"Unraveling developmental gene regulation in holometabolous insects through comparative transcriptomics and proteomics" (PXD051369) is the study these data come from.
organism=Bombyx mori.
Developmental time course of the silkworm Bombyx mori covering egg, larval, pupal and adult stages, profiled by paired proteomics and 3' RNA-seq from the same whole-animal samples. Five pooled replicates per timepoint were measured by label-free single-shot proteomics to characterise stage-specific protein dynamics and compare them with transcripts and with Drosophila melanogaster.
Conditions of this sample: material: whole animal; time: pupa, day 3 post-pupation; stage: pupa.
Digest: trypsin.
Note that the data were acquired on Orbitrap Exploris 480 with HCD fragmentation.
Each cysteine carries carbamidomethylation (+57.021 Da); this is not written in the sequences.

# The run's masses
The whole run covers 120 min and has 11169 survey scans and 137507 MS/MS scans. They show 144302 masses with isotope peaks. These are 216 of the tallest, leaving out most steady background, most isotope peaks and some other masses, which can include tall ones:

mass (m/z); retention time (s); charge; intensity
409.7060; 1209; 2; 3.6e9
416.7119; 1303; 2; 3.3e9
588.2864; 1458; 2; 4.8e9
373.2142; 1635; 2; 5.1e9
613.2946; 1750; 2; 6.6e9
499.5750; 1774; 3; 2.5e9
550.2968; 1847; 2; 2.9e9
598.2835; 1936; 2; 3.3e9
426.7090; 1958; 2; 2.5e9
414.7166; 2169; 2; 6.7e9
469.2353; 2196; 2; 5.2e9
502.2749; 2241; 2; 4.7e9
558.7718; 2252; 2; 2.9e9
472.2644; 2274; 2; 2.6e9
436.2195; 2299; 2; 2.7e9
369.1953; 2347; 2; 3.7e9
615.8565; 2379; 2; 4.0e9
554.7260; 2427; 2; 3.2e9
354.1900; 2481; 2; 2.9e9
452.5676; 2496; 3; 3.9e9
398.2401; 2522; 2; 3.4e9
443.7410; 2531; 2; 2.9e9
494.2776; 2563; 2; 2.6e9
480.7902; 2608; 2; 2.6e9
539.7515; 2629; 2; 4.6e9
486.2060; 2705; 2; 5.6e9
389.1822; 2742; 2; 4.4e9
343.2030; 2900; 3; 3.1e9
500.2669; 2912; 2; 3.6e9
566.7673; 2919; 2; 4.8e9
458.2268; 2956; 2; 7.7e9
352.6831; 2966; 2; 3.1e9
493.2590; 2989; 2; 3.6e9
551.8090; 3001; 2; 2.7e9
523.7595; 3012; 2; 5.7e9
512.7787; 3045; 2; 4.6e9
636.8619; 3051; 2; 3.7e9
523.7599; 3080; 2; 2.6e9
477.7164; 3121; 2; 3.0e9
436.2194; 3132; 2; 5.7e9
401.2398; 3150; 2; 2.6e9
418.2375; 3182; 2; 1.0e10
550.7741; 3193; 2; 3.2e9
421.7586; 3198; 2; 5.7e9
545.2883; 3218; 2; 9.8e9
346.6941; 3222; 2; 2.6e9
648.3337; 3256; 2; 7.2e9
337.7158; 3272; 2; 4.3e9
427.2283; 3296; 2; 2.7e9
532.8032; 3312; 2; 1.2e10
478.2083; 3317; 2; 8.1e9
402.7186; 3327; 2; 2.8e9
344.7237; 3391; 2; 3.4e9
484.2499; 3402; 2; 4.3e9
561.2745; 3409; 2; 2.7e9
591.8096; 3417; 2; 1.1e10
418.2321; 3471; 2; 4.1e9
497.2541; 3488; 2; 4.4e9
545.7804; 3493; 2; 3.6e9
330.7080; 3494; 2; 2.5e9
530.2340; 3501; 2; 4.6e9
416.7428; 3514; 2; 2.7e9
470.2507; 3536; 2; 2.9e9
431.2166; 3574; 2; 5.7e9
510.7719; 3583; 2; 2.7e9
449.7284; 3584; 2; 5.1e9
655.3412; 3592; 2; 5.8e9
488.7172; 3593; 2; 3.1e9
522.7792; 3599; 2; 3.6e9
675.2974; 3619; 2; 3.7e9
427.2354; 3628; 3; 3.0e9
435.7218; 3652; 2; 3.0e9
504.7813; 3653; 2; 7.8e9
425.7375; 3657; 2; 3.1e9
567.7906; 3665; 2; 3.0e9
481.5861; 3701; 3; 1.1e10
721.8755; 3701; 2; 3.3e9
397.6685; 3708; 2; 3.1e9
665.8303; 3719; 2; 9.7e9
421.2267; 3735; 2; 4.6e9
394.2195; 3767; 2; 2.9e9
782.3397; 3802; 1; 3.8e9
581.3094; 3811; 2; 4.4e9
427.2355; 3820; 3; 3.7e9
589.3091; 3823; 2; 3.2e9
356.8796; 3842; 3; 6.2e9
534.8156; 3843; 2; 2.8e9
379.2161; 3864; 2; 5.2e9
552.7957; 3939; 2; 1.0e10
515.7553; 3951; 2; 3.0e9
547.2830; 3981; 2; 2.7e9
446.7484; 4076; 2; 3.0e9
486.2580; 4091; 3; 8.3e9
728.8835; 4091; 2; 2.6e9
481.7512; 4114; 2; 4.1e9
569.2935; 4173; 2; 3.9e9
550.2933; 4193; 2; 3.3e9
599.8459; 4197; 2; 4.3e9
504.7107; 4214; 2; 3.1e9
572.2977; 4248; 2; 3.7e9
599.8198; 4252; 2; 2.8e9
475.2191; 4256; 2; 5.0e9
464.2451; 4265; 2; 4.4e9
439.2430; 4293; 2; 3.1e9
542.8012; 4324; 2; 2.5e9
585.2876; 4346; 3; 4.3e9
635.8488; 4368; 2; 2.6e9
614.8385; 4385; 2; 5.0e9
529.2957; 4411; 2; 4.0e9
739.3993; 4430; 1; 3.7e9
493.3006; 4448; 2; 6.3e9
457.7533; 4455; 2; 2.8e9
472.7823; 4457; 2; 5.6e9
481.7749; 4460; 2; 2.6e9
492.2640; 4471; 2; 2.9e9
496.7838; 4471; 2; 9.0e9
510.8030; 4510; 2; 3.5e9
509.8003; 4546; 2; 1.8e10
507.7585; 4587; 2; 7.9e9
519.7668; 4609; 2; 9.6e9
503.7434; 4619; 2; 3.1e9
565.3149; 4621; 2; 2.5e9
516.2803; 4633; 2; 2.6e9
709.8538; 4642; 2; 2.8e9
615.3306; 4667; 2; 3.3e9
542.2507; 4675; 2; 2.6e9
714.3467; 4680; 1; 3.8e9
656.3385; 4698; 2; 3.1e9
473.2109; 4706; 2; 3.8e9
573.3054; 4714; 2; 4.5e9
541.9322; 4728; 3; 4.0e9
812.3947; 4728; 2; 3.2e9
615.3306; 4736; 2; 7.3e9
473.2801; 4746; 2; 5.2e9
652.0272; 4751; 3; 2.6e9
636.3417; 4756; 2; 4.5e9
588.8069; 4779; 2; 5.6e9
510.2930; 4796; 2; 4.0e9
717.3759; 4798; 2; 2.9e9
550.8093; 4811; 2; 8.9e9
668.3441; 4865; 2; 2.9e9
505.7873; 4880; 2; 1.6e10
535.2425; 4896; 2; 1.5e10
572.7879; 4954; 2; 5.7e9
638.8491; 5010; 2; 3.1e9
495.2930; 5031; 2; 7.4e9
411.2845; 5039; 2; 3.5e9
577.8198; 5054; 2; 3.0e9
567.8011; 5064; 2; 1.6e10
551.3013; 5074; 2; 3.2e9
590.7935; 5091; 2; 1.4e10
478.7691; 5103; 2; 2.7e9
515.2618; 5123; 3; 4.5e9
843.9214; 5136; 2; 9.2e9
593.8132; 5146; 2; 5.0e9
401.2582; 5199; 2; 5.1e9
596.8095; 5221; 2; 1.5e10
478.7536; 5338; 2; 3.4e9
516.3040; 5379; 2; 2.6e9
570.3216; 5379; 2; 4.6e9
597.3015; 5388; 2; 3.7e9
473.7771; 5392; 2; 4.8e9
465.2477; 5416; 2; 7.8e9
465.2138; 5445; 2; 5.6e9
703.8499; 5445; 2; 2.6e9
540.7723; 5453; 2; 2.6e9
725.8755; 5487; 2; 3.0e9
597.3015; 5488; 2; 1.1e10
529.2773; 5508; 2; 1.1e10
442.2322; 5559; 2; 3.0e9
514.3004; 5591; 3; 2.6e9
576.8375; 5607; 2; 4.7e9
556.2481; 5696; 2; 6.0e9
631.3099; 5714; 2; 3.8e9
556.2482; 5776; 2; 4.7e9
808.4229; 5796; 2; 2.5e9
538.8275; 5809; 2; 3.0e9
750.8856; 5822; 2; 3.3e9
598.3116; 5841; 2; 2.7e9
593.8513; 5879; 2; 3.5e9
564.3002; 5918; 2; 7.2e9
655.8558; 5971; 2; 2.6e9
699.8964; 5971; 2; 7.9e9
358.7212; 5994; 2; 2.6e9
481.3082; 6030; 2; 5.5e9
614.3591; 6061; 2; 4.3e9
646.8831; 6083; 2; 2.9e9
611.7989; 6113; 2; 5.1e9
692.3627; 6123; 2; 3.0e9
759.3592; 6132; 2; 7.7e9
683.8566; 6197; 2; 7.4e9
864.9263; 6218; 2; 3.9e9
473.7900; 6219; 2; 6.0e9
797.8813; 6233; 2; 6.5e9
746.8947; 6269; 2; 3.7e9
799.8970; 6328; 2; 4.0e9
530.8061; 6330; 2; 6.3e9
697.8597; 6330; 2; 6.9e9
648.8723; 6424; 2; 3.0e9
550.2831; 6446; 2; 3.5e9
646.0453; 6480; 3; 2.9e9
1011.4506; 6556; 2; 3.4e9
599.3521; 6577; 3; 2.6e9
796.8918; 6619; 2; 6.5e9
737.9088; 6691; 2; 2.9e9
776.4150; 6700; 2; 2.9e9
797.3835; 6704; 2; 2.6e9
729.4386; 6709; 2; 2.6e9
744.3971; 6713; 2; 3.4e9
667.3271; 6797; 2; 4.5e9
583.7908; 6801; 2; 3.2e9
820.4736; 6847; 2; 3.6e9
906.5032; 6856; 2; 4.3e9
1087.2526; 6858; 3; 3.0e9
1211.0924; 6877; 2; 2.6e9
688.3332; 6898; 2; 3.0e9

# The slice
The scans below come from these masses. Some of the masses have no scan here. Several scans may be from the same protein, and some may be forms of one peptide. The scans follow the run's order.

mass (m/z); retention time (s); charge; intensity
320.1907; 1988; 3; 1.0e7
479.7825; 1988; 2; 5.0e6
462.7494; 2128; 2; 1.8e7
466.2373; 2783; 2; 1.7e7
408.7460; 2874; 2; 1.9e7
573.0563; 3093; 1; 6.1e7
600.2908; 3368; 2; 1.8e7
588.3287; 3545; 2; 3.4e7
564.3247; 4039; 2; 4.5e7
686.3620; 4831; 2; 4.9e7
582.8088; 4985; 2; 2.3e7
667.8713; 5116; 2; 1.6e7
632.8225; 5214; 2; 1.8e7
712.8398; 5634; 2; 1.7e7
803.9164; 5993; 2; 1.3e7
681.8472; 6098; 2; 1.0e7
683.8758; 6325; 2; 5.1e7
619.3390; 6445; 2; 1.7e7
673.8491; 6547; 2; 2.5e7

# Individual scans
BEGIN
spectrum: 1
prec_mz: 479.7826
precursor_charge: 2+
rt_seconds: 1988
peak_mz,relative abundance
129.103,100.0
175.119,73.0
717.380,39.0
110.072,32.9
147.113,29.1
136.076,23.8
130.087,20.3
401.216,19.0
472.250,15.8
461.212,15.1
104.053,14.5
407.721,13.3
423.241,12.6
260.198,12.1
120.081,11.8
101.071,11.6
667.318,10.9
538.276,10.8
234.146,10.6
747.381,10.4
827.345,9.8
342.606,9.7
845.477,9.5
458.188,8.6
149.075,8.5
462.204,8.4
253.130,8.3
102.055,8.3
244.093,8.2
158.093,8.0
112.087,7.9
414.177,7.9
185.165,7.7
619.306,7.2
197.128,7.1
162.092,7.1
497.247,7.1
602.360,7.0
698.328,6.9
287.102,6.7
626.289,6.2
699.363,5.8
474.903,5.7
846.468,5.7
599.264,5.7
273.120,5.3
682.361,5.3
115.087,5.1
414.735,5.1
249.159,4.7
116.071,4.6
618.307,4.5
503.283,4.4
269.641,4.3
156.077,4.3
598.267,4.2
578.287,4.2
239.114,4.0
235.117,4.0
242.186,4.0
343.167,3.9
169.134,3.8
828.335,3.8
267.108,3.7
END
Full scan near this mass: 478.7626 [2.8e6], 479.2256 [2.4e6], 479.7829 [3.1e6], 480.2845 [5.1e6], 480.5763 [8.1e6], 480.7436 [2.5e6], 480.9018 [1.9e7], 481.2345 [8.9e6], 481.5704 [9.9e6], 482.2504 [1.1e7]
Peak labels:
y1-H2O	129.10
y6	717.38
y1	147.11
y1-NH3	130.09
y7++	423.24
y2	260.20
y7	845.48
E immonium	102.06
y5	602.36
b6	699.36
y4	503.28
b2	242.19
ID: LKDVNELK 0.99
Source protein: Uncharacterized protein (A0A8R1WIB6)

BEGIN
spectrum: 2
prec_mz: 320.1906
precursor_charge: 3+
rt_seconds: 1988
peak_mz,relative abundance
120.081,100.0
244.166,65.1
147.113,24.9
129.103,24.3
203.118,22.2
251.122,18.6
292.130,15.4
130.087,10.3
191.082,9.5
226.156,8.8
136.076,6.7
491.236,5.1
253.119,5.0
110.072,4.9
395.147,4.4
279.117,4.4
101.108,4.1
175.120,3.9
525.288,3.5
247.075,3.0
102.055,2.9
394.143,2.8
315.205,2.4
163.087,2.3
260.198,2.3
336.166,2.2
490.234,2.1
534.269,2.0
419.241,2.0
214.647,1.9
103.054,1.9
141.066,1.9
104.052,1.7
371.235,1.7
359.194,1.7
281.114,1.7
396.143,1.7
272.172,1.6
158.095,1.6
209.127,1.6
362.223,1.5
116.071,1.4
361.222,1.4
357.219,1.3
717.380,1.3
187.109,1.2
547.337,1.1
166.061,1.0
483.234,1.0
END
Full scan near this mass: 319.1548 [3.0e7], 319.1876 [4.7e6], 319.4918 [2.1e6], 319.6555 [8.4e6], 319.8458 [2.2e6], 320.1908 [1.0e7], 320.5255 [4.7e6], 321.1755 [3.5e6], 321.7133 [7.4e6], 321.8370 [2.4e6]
The same neutral mass as scan 1, at another charge and at about the same time. Recurring here: that scan's y1, y2 and y6.
Peak labels:
y1	147.11
y1-H2O	129.10
y1-NH3	130.09
K immonium	101.11
E immonium	102.06
y2	260.20
y6++	359.19
y6	717.38
ID: LKDVNELK 0.90
Source protein: Uncharacterized protein (A0A8R1WIB6)

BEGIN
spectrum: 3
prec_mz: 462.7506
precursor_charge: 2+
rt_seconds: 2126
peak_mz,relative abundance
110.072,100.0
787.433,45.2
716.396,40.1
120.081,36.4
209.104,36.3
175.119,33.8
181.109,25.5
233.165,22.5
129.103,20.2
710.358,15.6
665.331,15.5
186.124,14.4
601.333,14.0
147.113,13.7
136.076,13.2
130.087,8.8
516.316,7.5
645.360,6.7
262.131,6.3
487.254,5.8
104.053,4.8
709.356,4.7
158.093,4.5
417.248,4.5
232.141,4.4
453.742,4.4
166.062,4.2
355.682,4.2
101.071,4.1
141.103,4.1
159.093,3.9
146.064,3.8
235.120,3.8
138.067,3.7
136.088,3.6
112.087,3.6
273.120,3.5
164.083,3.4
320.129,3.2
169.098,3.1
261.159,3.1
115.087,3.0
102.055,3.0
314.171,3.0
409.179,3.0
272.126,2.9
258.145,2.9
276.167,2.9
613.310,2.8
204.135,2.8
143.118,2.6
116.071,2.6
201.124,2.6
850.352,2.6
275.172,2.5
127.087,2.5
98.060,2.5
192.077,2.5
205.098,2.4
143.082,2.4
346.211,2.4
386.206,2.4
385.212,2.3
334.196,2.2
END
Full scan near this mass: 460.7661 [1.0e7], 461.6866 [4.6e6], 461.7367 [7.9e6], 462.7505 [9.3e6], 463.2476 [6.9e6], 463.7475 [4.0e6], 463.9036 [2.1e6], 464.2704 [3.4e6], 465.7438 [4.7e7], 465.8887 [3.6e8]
Peak labels:
H immonium	110.07
y7	787.43
y6	716.40
b2	209.10
y1	175.12
a2	181.11
y4	516.32
y5	645.36
b3-H2O	262.13
y1-NH3	158.09
precursor-H2O++	453.74
R-NH3 immonium	112.09
y2-NH3	273.12
AA-CO internal	115.09
E immonium	102.06
AEL internal	314.17
AAE internal	272.13
b4++	205.10
AA internal	143.08
y3-NH3	386.21
AAEL internal	385.21
ID: HAAELLDR 0.99
Source protein: Protein VAC14 homolog (A0A8R2DLS1)

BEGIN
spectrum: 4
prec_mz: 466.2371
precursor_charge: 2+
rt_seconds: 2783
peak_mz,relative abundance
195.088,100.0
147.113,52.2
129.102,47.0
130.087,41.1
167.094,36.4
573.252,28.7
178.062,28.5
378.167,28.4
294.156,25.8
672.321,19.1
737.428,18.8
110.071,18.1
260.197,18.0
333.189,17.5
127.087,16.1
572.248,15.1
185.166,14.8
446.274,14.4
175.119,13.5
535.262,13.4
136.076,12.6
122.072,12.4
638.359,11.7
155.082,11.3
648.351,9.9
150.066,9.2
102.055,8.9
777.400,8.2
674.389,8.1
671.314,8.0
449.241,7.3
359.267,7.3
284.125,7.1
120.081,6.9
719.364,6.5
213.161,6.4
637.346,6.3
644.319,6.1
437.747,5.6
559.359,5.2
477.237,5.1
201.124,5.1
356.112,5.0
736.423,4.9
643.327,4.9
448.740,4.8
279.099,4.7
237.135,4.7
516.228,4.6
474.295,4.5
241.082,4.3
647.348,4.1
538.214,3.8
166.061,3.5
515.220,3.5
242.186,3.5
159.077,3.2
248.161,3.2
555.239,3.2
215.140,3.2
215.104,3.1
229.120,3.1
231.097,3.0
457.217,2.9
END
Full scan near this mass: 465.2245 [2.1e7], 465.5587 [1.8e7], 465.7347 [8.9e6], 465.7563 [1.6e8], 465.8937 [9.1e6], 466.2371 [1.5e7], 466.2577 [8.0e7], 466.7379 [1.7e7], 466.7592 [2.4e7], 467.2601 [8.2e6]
Peak labels:
a2	127.09
y1	175.12
y4	535.26
b2	155.08
y5	648.35
E immonium	102.06
y6	777.40
b3	284.13
ID: GPEILCSR 0.50
Source protein: Uncharacterized protein (A0A8R1WIB6), if the peptide is right
Probable co-eluting peptide: GHVYDVLK/2 at m/z 465.76, with y1 147.11, b2 195.09, y2 260.20, b3 294.16, y3 359.27, b4 457.22, y4 474.30, b5 572.25, b6 671.31, y6 736.42

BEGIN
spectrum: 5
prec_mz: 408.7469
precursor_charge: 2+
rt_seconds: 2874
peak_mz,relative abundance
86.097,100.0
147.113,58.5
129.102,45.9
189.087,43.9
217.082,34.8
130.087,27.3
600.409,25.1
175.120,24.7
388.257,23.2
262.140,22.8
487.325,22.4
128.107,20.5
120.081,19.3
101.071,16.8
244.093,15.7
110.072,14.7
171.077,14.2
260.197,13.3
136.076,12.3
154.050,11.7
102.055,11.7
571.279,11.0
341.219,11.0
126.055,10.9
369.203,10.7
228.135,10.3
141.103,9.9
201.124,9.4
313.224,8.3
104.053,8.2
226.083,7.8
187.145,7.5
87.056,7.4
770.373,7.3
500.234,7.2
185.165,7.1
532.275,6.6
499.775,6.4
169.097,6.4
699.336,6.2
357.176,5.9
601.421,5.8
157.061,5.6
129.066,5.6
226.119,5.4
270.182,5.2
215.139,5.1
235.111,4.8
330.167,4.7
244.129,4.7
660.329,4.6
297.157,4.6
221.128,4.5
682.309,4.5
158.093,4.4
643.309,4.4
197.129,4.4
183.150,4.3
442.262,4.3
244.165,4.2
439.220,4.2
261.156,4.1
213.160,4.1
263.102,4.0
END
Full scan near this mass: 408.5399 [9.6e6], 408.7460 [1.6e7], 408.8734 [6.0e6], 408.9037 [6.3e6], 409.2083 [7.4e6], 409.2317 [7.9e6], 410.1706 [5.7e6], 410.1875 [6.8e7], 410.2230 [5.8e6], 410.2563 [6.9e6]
Peak labels:
L/I immonium	86.10
y1	147.11
y1-H2O	129.10
a2	189.09
b2	217.08
y1-NH3	130.09
y6	600.41
y4	388.26
y5	487.33
GA-CO internal	101.07
y2	260.20
E immonium	102.06
IVGA internal	341.22
VGA internal	228.14
y3-H2O	313.22
IV-CO internal	185.17
GA internal	129.07
IVG internal	270.18
b3	330.17
y5++	244.17
IV internal	213.16
ID: SEIVGAIK 0.98
Source protein: MHD domain-containing protein (A0A8R1WIT7)

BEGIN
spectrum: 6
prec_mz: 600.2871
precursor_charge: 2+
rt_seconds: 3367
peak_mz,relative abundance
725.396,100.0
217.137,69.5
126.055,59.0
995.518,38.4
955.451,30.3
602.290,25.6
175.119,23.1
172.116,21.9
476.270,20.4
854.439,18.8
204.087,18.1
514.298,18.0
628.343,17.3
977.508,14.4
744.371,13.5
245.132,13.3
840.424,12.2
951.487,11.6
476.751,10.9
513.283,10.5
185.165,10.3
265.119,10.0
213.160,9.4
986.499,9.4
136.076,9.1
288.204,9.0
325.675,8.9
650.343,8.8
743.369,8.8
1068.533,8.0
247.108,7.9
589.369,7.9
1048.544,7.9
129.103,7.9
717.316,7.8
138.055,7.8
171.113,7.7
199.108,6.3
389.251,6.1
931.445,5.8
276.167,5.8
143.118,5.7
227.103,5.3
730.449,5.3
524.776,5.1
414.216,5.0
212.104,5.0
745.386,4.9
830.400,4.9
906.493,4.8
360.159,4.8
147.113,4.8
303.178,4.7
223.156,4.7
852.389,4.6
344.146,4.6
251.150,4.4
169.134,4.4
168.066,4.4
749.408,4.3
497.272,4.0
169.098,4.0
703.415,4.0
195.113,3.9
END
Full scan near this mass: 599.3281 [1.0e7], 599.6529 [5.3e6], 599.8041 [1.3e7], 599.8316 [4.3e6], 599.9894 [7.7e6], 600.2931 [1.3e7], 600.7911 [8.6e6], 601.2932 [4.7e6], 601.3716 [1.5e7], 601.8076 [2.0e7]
Peak labels:
y6	725.40
a2	217.14
y8	955.45
y1	175.12
y4	514.30
y5	628.34
b2	245.13
y7	840.42
y2	288.20
y9	1068.53
b3	360.16
LDD internal	344.15
y4-NH3	497.27
ID: MLDDPNPEIR 0.90
Source protein: Protein VAC14 homolog (A0A8R2DLS1)
Probable co-eluting peptide: HIYVHVPPPEPVEQR/3 at m/z 599.66, with b2 251.15, y2 303.18, b3 414.22, b4 513.28, b5 650.34, b6 749.41, y7 854.44, y8 951.49, y9 1048.54

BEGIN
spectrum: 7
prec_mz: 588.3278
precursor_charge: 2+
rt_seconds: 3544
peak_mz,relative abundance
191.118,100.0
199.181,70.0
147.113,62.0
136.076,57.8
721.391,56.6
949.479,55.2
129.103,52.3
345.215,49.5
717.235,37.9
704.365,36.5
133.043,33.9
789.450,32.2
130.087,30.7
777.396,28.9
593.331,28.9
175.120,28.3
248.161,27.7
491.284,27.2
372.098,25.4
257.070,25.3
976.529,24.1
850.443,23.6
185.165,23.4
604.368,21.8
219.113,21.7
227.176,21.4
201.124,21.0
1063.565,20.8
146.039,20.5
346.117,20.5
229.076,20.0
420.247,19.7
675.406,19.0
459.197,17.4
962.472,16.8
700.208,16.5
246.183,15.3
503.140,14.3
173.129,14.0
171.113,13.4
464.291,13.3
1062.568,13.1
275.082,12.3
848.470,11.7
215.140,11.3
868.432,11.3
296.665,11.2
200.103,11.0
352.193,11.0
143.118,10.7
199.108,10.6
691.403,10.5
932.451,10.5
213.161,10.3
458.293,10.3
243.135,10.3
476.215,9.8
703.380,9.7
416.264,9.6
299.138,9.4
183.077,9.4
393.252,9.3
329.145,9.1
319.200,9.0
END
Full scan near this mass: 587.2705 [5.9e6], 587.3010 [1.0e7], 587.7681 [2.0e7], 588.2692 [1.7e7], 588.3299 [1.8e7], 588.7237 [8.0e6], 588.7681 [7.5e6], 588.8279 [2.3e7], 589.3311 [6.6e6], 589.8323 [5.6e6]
Peak labels:
a2	199.18
y1	147.11
y9	949.48
y1-H2O	129.10
C(cam) immonium	133.04
y8	789.45
y1-NH3	130.09
y2	248.16
y5	491.28
y6	604.37
b2	227.18
CNA internal	346.12
y4	420.25
y7	675.41
y10	1062.57
y9-NH3	932.45
y3	319.20
ID: ILCNALATATK 0.99
Source protein: Uncharacterized protein (A0A8R1WIB6)

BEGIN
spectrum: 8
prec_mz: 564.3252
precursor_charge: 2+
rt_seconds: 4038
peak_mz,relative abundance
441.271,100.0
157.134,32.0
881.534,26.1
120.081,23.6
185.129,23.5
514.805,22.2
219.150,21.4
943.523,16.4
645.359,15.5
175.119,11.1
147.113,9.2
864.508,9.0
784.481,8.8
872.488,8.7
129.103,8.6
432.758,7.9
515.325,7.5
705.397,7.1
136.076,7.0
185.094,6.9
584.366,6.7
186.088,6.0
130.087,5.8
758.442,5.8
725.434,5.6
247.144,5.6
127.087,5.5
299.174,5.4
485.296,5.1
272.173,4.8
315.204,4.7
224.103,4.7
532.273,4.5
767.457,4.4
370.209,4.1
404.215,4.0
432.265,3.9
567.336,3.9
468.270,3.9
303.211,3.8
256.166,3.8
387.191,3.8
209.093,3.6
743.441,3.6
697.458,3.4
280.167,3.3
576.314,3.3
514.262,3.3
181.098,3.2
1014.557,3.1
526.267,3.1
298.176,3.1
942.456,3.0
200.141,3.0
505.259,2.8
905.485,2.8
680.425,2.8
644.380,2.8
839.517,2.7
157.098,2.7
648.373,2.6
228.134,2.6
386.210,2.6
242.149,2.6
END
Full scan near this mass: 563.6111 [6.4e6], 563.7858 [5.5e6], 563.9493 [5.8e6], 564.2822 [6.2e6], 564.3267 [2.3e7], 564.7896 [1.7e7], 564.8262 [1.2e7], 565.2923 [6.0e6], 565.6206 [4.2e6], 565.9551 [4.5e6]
Peak labels:
a2	157.13
b2	185.13
y8	943.52
y5	645.36
y1	147.11
y7	872.49
y1-H2O	129.10
y1-NH3	130.09
y6	758.44
LAN internal	299.17
y4	532.27
b4	370.21
y3	404.22
b3	256.17
y3-NH3	387.19
y4-H2O	514.26
ID: ALANILQQEK 0.99
Source protein: Protein VAC14 homolog (A0A8R2DLS1)

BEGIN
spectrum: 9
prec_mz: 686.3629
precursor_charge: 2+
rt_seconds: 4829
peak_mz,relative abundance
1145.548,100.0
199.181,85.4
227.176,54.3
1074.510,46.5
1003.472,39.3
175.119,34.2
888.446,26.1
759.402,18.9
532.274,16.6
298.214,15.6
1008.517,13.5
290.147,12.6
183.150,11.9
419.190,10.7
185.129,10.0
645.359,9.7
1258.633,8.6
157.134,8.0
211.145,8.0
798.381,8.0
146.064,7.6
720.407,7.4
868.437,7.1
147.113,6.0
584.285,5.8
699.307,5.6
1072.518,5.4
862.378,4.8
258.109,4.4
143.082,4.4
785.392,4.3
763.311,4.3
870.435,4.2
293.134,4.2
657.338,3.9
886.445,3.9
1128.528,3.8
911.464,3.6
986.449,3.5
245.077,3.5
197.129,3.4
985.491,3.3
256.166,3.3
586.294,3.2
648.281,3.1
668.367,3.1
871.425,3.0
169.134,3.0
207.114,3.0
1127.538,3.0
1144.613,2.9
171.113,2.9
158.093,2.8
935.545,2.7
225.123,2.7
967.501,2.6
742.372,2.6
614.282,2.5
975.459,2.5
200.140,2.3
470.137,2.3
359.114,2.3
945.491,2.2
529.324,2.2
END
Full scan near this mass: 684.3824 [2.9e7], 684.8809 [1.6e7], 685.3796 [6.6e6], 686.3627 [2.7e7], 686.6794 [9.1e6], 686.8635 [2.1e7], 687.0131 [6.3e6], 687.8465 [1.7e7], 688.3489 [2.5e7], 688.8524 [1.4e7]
Peak labels:
y10	1145.55
a2	199.18
b2	227.18
y9	1074.51
y8	1003.47
y1	175.12
y7	888.45
y6	759.40
y4	532.27
b3	298.21
y2	290.15
y3	419.19
LA internal	185.13
y5	645.36
y11	1258.63
LA-CO internal	157.13
AAD internal	258.11
AA internal	143.08
y7-H2O	870.44
y10-NH3	1128.53
y8-NH3	986.45
DE internal	245.08
LAA internal	256.17
y7-NH3	871.43
y10-H2O	1127.54
y1-NH3	158.09
y6-NH3	742.37
ID: LLAADENLLEDR 0.99
Source protein: Protein VAC14 homolog (A0A8R2DLS1)

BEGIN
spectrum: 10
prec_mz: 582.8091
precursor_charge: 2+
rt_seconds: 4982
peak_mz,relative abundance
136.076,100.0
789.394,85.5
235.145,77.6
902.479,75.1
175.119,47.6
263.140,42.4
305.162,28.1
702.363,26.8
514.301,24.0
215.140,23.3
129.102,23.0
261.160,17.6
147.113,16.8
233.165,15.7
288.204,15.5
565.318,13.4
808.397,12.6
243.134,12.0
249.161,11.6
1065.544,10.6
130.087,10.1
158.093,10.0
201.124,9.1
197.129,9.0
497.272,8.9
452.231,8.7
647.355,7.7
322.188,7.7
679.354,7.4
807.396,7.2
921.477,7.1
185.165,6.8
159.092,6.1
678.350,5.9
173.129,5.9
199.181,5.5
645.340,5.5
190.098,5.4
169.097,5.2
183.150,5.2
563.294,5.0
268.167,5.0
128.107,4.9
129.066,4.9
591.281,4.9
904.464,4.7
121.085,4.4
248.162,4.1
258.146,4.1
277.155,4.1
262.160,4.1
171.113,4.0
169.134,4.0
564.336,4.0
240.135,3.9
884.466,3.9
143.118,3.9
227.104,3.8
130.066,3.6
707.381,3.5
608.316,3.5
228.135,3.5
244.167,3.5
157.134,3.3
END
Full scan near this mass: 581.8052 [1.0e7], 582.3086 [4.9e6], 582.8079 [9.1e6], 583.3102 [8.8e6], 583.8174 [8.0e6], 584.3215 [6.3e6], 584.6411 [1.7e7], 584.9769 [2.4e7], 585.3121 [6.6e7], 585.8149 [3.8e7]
Peak labels:
Y immonium	136.08
y7	789.39
a2	235.15
y8	902.48
y1	175.12
b2	263.14
y6	702.36
y4	514.30
EL-CO internal	215.14
y2	288.20
EL internal	243.13
YL-CO internal	249.16
y9	1065.54
y1-NH3	158.09
LS internal	201.12
y4-NH3	497.27
LS-CO internal	173.13
y5	645.34
LSG internal	258.15
YL internal	277.16
LSG-H2O internal	240.14
y8-H2O	884.47
PE internal	227.10
ID: VYLSGMPELR 0.99
Source protein: MHD domain-containing protein (A0A8R1WIT7)

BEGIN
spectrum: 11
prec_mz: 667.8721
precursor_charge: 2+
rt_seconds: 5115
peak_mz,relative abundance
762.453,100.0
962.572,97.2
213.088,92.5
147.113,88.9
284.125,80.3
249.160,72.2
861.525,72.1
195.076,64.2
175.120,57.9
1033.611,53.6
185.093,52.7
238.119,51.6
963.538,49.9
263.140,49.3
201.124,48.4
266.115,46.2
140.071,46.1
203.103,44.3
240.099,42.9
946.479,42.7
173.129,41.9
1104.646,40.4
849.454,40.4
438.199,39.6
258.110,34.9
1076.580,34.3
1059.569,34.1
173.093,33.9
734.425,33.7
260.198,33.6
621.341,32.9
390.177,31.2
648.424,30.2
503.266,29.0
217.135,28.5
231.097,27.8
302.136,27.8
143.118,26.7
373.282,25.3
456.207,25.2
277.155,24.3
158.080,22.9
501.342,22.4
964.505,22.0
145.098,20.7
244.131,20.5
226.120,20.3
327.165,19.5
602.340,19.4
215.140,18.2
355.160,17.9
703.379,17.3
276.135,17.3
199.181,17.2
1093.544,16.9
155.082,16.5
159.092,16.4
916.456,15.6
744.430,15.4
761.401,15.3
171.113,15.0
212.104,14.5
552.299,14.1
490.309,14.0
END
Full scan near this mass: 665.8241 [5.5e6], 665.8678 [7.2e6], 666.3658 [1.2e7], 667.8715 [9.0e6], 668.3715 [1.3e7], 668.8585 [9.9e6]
Peak labels:
y6	762.45
y8	962.57
b2-H2O	213.09
y1	147.11
b3-H2O	284.13
y7	861.53
y9	1033.61
a2	203.10
y10	1104.65
y2	260.20
NFQ internal	390.18
NFQL internal	503.27
b2	231.10
b3	302.14
y3	373.28
b5-H2O	456.21
y4	501.34
TAA internal	244.13
TAA-H2O internal	226.12
b4-H2O	355.16
ID: ETAATVNFQLIK 0.99
Source protein: Protein VAC14 homolog (A0A8R2DLS1)

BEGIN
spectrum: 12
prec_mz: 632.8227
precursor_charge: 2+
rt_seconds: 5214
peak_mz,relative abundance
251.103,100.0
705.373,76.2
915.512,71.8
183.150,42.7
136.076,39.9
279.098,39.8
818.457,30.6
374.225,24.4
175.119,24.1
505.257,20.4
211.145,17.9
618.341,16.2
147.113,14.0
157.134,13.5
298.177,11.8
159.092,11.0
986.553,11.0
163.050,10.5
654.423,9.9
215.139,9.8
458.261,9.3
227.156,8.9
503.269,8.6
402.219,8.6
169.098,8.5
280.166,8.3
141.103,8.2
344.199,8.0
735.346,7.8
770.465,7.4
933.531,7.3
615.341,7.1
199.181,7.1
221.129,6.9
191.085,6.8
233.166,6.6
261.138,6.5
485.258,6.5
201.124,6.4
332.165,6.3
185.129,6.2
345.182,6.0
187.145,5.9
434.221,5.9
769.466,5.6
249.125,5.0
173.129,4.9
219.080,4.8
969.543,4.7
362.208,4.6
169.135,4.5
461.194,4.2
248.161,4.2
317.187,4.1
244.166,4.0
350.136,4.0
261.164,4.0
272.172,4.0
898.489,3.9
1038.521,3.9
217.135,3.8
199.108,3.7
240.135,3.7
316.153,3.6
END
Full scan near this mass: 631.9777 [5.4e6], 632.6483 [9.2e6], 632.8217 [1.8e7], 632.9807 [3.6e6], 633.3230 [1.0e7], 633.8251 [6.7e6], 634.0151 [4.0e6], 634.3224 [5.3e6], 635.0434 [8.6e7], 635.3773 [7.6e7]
Peak labels:
a2	251.10
y6	705.37
y8	915.51
PL-CO internal	183.15
Y immonium	136.08
b2	279.10
y7	818.46
y1	175.12
y4	505.26
PL internal	211.15
y5	618.34
IA-CO internal	157.13
PLS internal	298.18
y9	986.55
y8++	458.26
AP internal	169.10
PLS-H2O internal	280.17
AP-CO internal	141.10
LS internal	201.12
IA internal	185.13
y3	434.22
LS-CO internal	173.13
b3	350.14
y8-NH3	898.49
ID: DYAPLSIACVR 0.99
Source protein: Protein VAC14 homolog (A0A8R2DLS1)

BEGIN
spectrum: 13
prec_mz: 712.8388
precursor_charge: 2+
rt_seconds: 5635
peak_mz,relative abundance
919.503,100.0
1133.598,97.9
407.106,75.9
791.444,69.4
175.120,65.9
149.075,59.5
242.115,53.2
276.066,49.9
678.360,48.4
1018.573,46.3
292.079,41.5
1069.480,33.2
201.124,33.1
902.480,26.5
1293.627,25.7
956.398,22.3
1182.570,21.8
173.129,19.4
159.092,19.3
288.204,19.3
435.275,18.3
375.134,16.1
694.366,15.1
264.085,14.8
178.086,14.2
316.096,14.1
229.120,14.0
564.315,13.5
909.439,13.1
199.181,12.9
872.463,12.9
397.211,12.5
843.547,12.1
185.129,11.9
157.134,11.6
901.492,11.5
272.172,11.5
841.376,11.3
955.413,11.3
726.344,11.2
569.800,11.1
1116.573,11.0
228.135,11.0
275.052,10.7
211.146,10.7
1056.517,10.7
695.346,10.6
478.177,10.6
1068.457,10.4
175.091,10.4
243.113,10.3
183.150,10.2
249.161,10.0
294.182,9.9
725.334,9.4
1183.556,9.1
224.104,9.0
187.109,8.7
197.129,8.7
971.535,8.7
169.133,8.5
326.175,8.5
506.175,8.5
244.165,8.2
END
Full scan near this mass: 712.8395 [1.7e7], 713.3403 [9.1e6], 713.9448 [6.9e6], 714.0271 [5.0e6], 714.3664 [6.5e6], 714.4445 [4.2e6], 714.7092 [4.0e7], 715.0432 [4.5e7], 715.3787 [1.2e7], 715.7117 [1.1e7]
Peak labels:
y7	919.50
y9	1133.60
b3	407.11
y6	791.44
y1	175.12
CD internal	276.07
y5	678.36
y8	1018.57
b2	292.08
y7-NH3	902.48
y10	1293.63
y2	288.20
y3	435.28
CDV internal	375.13
a2	264.09
y4	564.32
y7-H2O	901.49
y9-NH3	1116.57
VQ internal	228.14
a4	478.18
b4	506.18
ID: MCDVQLNEFLR 0.99
Source protein: Protein VAC14 homolog (A0A8R2DLS1)

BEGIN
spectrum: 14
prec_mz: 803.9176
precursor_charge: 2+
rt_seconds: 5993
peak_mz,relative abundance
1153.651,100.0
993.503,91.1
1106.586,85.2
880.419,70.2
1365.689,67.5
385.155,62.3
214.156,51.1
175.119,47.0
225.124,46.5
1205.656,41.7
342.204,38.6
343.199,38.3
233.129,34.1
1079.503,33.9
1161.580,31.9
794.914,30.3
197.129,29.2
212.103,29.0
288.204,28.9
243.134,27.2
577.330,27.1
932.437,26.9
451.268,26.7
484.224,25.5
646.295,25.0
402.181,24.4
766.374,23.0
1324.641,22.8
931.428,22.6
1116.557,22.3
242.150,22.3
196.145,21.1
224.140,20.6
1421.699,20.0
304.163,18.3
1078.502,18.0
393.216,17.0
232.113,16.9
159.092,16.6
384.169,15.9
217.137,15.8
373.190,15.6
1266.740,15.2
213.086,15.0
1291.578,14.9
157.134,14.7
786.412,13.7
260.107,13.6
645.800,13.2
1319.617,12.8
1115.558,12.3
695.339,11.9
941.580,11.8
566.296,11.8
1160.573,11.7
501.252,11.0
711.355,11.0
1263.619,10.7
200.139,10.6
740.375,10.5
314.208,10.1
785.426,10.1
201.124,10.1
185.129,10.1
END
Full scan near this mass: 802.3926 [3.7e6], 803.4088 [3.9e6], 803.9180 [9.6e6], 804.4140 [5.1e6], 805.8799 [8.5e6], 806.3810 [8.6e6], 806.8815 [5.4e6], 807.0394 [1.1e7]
Peak labels:
y8	993.50
y9	1106.59
y7	880.42
y11	1365.69
b3-NH3	385.16
a2	214.16
y1	175.12
b2-NH3	225.12
y10	1205.66
precursor-H2O++	794.91
y3	451.27
b4-NH3	484.22
b3	402.18
y6	766.37
b2	242.15
b2-H2O	224.14
CV-CO internal	232.11
b3-H2O	384.17
LCV internal	373.19
CV internal	260.11
y5	695.34
y4	566.30
b4	501.25
ID: QLCVLLNAEDIYR 0.99
Source protein: Protein VAC14 homolog (A0A8R2DLS1)

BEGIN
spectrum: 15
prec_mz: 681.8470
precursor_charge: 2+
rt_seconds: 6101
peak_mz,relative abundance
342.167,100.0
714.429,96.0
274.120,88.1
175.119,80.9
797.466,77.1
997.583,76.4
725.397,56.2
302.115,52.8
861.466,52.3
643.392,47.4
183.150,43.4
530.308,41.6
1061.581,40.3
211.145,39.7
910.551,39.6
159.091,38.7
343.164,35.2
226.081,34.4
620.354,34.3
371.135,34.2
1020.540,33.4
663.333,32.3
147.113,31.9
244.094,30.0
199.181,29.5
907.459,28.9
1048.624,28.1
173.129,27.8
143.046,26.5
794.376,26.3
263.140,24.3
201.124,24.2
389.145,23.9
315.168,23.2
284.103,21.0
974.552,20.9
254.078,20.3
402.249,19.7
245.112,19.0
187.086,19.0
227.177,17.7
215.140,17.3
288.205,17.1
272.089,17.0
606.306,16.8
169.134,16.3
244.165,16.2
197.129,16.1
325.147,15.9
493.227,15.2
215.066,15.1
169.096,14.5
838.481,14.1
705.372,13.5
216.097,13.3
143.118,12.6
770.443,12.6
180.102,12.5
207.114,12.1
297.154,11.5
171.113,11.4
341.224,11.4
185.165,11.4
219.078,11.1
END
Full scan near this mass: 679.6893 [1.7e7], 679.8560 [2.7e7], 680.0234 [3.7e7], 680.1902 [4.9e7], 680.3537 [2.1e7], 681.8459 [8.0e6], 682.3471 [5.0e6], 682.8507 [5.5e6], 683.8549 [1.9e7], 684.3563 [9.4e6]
Peak labels:
y6	714.43
a2	274.12
y1	175.12
y7-CH4SO	797.47
y9-CH4SO	997.58
b2	302.12
y7	861.47
y5	643.39
y4	530.31
y9	1061.58
y8-CH4SO	910.55
W immonium	159.09
b3-H2O	371.14
b3	389.15
b2-H2O	284.10
y8	974.55
y3	402.25
y2	288.21
ID: DWSLM(+15.99)ALQNIR 0.99
Source protein: Uncharacterized protein (A0A8R2AMN5)

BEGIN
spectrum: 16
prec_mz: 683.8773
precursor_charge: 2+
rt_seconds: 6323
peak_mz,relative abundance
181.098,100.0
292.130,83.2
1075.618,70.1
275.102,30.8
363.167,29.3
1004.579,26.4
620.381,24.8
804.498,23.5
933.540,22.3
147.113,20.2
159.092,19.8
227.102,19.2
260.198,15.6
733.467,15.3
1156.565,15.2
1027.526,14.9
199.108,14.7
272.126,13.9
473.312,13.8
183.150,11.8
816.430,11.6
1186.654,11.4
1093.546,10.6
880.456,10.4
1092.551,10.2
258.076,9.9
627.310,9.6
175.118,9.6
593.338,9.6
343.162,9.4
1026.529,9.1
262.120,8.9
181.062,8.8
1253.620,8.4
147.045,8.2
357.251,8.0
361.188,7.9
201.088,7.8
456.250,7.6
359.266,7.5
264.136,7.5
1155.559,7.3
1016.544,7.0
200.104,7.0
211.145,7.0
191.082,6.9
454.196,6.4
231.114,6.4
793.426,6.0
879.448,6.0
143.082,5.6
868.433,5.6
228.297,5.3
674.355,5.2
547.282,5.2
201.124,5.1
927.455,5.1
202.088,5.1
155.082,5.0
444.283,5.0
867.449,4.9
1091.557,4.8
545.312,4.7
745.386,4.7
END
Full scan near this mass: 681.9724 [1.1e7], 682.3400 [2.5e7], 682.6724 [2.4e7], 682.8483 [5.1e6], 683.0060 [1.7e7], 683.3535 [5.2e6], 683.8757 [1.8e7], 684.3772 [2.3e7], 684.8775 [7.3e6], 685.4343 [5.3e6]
Peak labels:
b2	292.13
y10	1075.62
b2-NH3	275.10
b3	363.17
y9	1004.58
y5	620.38
y7	804.50
y8	933.54
y1	147.11
y2	260.20
y6	733.47
AAE internal	272.13
y4	473.31
y11-NH3	1186.65
y11-H2O++	593.34
AAEA internal	343.16
FN internal	262.12
FNV internal	361.19
AE internal	201.09
y3	359.27
a2	264.14
QA internal	200.10
AA internal	143.08
ID: YQAAEALFNVLK 0.90
Source protein: Protein VAC14 homolog (A0A8R2DLS1)

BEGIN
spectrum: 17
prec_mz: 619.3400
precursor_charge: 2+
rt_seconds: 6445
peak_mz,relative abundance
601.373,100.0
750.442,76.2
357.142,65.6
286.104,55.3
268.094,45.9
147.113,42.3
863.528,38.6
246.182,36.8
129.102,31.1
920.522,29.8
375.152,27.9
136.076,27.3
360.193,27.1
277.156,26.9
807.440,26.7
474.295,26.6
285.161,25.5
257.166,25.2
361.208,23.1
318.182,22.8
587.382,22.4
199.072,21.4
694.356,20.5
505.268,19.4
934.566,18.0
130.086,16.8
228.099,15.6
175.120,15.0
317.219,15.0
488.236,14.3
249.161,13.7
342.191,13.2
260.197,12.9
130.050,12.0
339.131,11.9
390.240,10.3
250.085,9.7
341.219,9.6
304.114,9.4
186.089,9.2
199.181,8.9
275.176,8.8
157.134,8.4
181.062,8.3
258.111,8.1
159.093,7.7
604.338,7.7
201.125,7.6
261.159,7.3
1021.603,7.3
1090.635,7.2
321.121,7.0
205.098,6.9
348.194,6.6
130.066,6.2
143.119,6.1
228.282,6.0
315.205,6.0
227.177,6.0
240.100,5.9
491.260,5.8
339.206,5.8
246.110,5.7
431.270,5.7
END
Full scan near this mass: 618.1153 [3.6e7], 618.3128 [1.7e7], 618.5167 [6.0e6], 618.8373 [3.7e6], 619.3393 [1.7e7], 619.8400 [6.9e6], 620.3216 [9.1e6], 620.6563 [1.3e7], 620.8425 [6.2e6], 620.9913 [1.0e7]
Peak labels:
y6	750.44
b4-H2O	357.14
b3-H2O	286.10
y1	147.11
y7	863.53
y2	246.18
y1-H2O	129.10
b4	375.15
Y immonium	136.08
IY internal	277.16
y4	474.30
y3	361.21
y5	587.38
b2-H2O	199.07
YILD internal	505.27
y8	934.57
y1-NH3	130.09
SSA-H2O internal	228.10
b5	488.24
IY-CO internal	249.16
b1	130.05
IYI internal	390.24
b3	304.11
IL-CO internal	199.18
y9	1021.60
AIY internal	348.19
IL internal	227.18
SSA internal	246.11
ID: (+42.01)-SSSAIYILDVK 0.99
Source protein: MHD domain-containing protein (A0A8R1WIT7)

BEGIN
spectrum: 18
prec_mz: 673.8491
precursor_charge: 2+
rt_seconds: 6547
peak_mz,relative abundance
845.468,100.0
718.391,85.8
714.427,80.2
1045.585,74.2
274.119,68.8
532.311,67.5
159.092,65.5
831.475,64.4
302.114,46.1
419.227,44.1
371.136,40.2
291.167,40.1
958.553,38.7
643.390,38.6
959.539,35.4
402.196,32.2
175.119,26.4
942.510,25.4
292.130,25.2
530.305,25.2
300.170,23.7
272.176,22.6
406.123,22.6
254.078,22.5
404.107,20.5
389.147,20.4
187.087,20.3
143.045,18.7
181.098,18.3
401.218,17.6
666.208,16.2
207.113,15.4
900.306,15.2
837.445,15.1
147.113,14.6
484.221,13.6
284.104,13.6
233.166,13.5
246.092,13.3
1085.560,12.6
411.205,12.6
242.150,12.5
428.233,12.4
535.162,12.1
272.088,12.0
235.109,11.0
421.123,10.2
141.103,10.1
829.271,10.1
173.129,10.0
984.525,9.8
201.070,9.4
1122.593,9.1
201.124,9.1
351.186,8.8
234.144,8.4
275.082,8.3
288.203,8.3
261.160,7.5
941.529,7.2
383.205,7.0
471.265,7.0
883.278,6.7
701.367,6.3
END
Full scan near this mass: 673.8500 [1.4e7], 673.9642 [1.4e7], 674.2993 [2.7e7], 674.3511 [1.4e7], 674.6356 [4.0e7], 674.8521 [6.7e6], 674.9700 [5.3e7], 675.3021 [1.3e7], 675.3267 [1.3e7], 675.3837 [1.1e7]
Compared with scan 15, the neutral mass is about 16.00 Da lighter. Shared peaks include scan 15's b2, b3, y1, y2, y4, y5 and y6. Shifted by that mass: scan 15's y7 to 845.47, y8 to 958.55, y9 to 1045.59.
Peak labels:
y7	845.47
y6	714.43
y9	1045.59
a2	274.12
W immonium	159.09
b2	302.11
b3-H2O	371.14
y8	958.55
y5	643.39
y1	175.12
y4	530.31
b3	389.15
b4-H2O	484.22
b2-H2O	284.10
LQ internal	242.15
SL-CO internal	173.13
SL internal	201.12
y2	288.20
y8-NH3	941.53
y8-NH3++	471.27
ID: DWSLMALQNIR 0.99
Source protein: Uncharacterized protein (A0A8R2AMN5)
Probable co-eluting peptide: MNCMEYAYQLWLQGSK/3 at m/z 674.64, with y1 147.11, y2 234.14, b2 246.09, y3 291.17, b3 406.12, y4 419.23, y5 532.31, b5 666.21, y6 718.39, b6 829.27, y7 831.48, b7 900.31, y8 959.54, y9 1122.59

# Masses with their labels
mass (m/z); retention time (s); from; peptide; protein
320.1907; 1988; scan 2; LKDVNELK; Uncharacterized protein (A0A8R1WIB6)
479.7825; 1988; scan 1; LKDVNELK; Uncharacterized protein (A0A8R1WIB6)
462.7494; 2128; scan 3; HAAELLDR; Protein VAC14 homolog (A0A8R2DLS1)
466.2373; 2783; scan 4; GPEILCSR (only a guess); Uncharacterized protein (A0A8R1WIB6), if the peptide is right
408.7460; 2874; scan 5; SEIVGAIK; MHD domain-containing protein (A0A8R1WIT7)
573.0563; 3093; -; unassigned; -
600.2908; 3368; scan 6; MLDDPNPEIR; Protein VAC14 homolog (A0A8R2DLS1)
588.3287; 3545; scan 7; ILCNALATATK; Uncharacterized protein (A0A8R1WIB6)
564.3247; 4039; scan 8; ALANILQQEK; Protein VAC14 homolog (A0A8R2DLS1)
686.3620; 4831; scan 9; LLAADENLLEDR; Protein VAC14 homolog (A0A8R2DLS1)
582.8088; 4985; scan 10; VYLSGMPELR; MHD domain-containing protein (A0A8R1WIT7)
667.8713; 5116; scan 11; ETAATVNFQLIK; Protein VAC14 homolog (A0A8R2DLS1)
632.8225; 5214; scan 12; DYAPLSIACVR; Protein VAC14 homolog (A0A8R2DLS1)
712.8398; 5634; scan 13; MCDVQLNEFLR; Protein VAC14 homolog (A0A8R2DLS1)
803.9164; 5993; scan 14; QLCVLLNAEDIYR; Protein VAC14 homolog (A0A8R2DLS1)
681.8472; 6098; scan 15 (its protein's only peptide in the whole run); DWSLM(+15.99)ALQNIR; Uncharacterized protein (A0A8R2AMN5) (rests on one peptide)
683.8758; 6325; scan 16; YQAAEALFNVLK; Protein VAC14 homolog (A0A8R2DLS1)
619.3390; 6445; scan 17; (+42.01)-SSSAIYILDVK; MHD domain-containing protein (A0A8R1WIT7)
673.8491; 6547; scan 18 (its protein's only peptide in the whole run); DWSLMALQNIR; Uncharacterized protein (A0A8R2AMN5) (rests on one peptide)

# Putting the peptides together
- Scans 1, 2 and 7: 2 peptides of Uncharacterized protein (A0A8R1WIB6). These scans cover residues 80-90 and 101-108 of its 159 residues. Scan 4 may belong here too.
- Scans 3, 6, 8, 9, 11, 12, 13, 14 and 16: 9 peptides of Protein VAC14 homolog (A0A8R2DLS1). These scans cover residues 5-15, 110-121, 151-158, 223-232, 234-244, 324-335, 452-463 and 470-492 of its 694 residues.
- Scans 5, 10 and 17: 3 peptides of MHD domain-containing protein (A0A8R1WIT7). These scans cover residues 2-12, 191-198 and 201-210 of its 422 residues.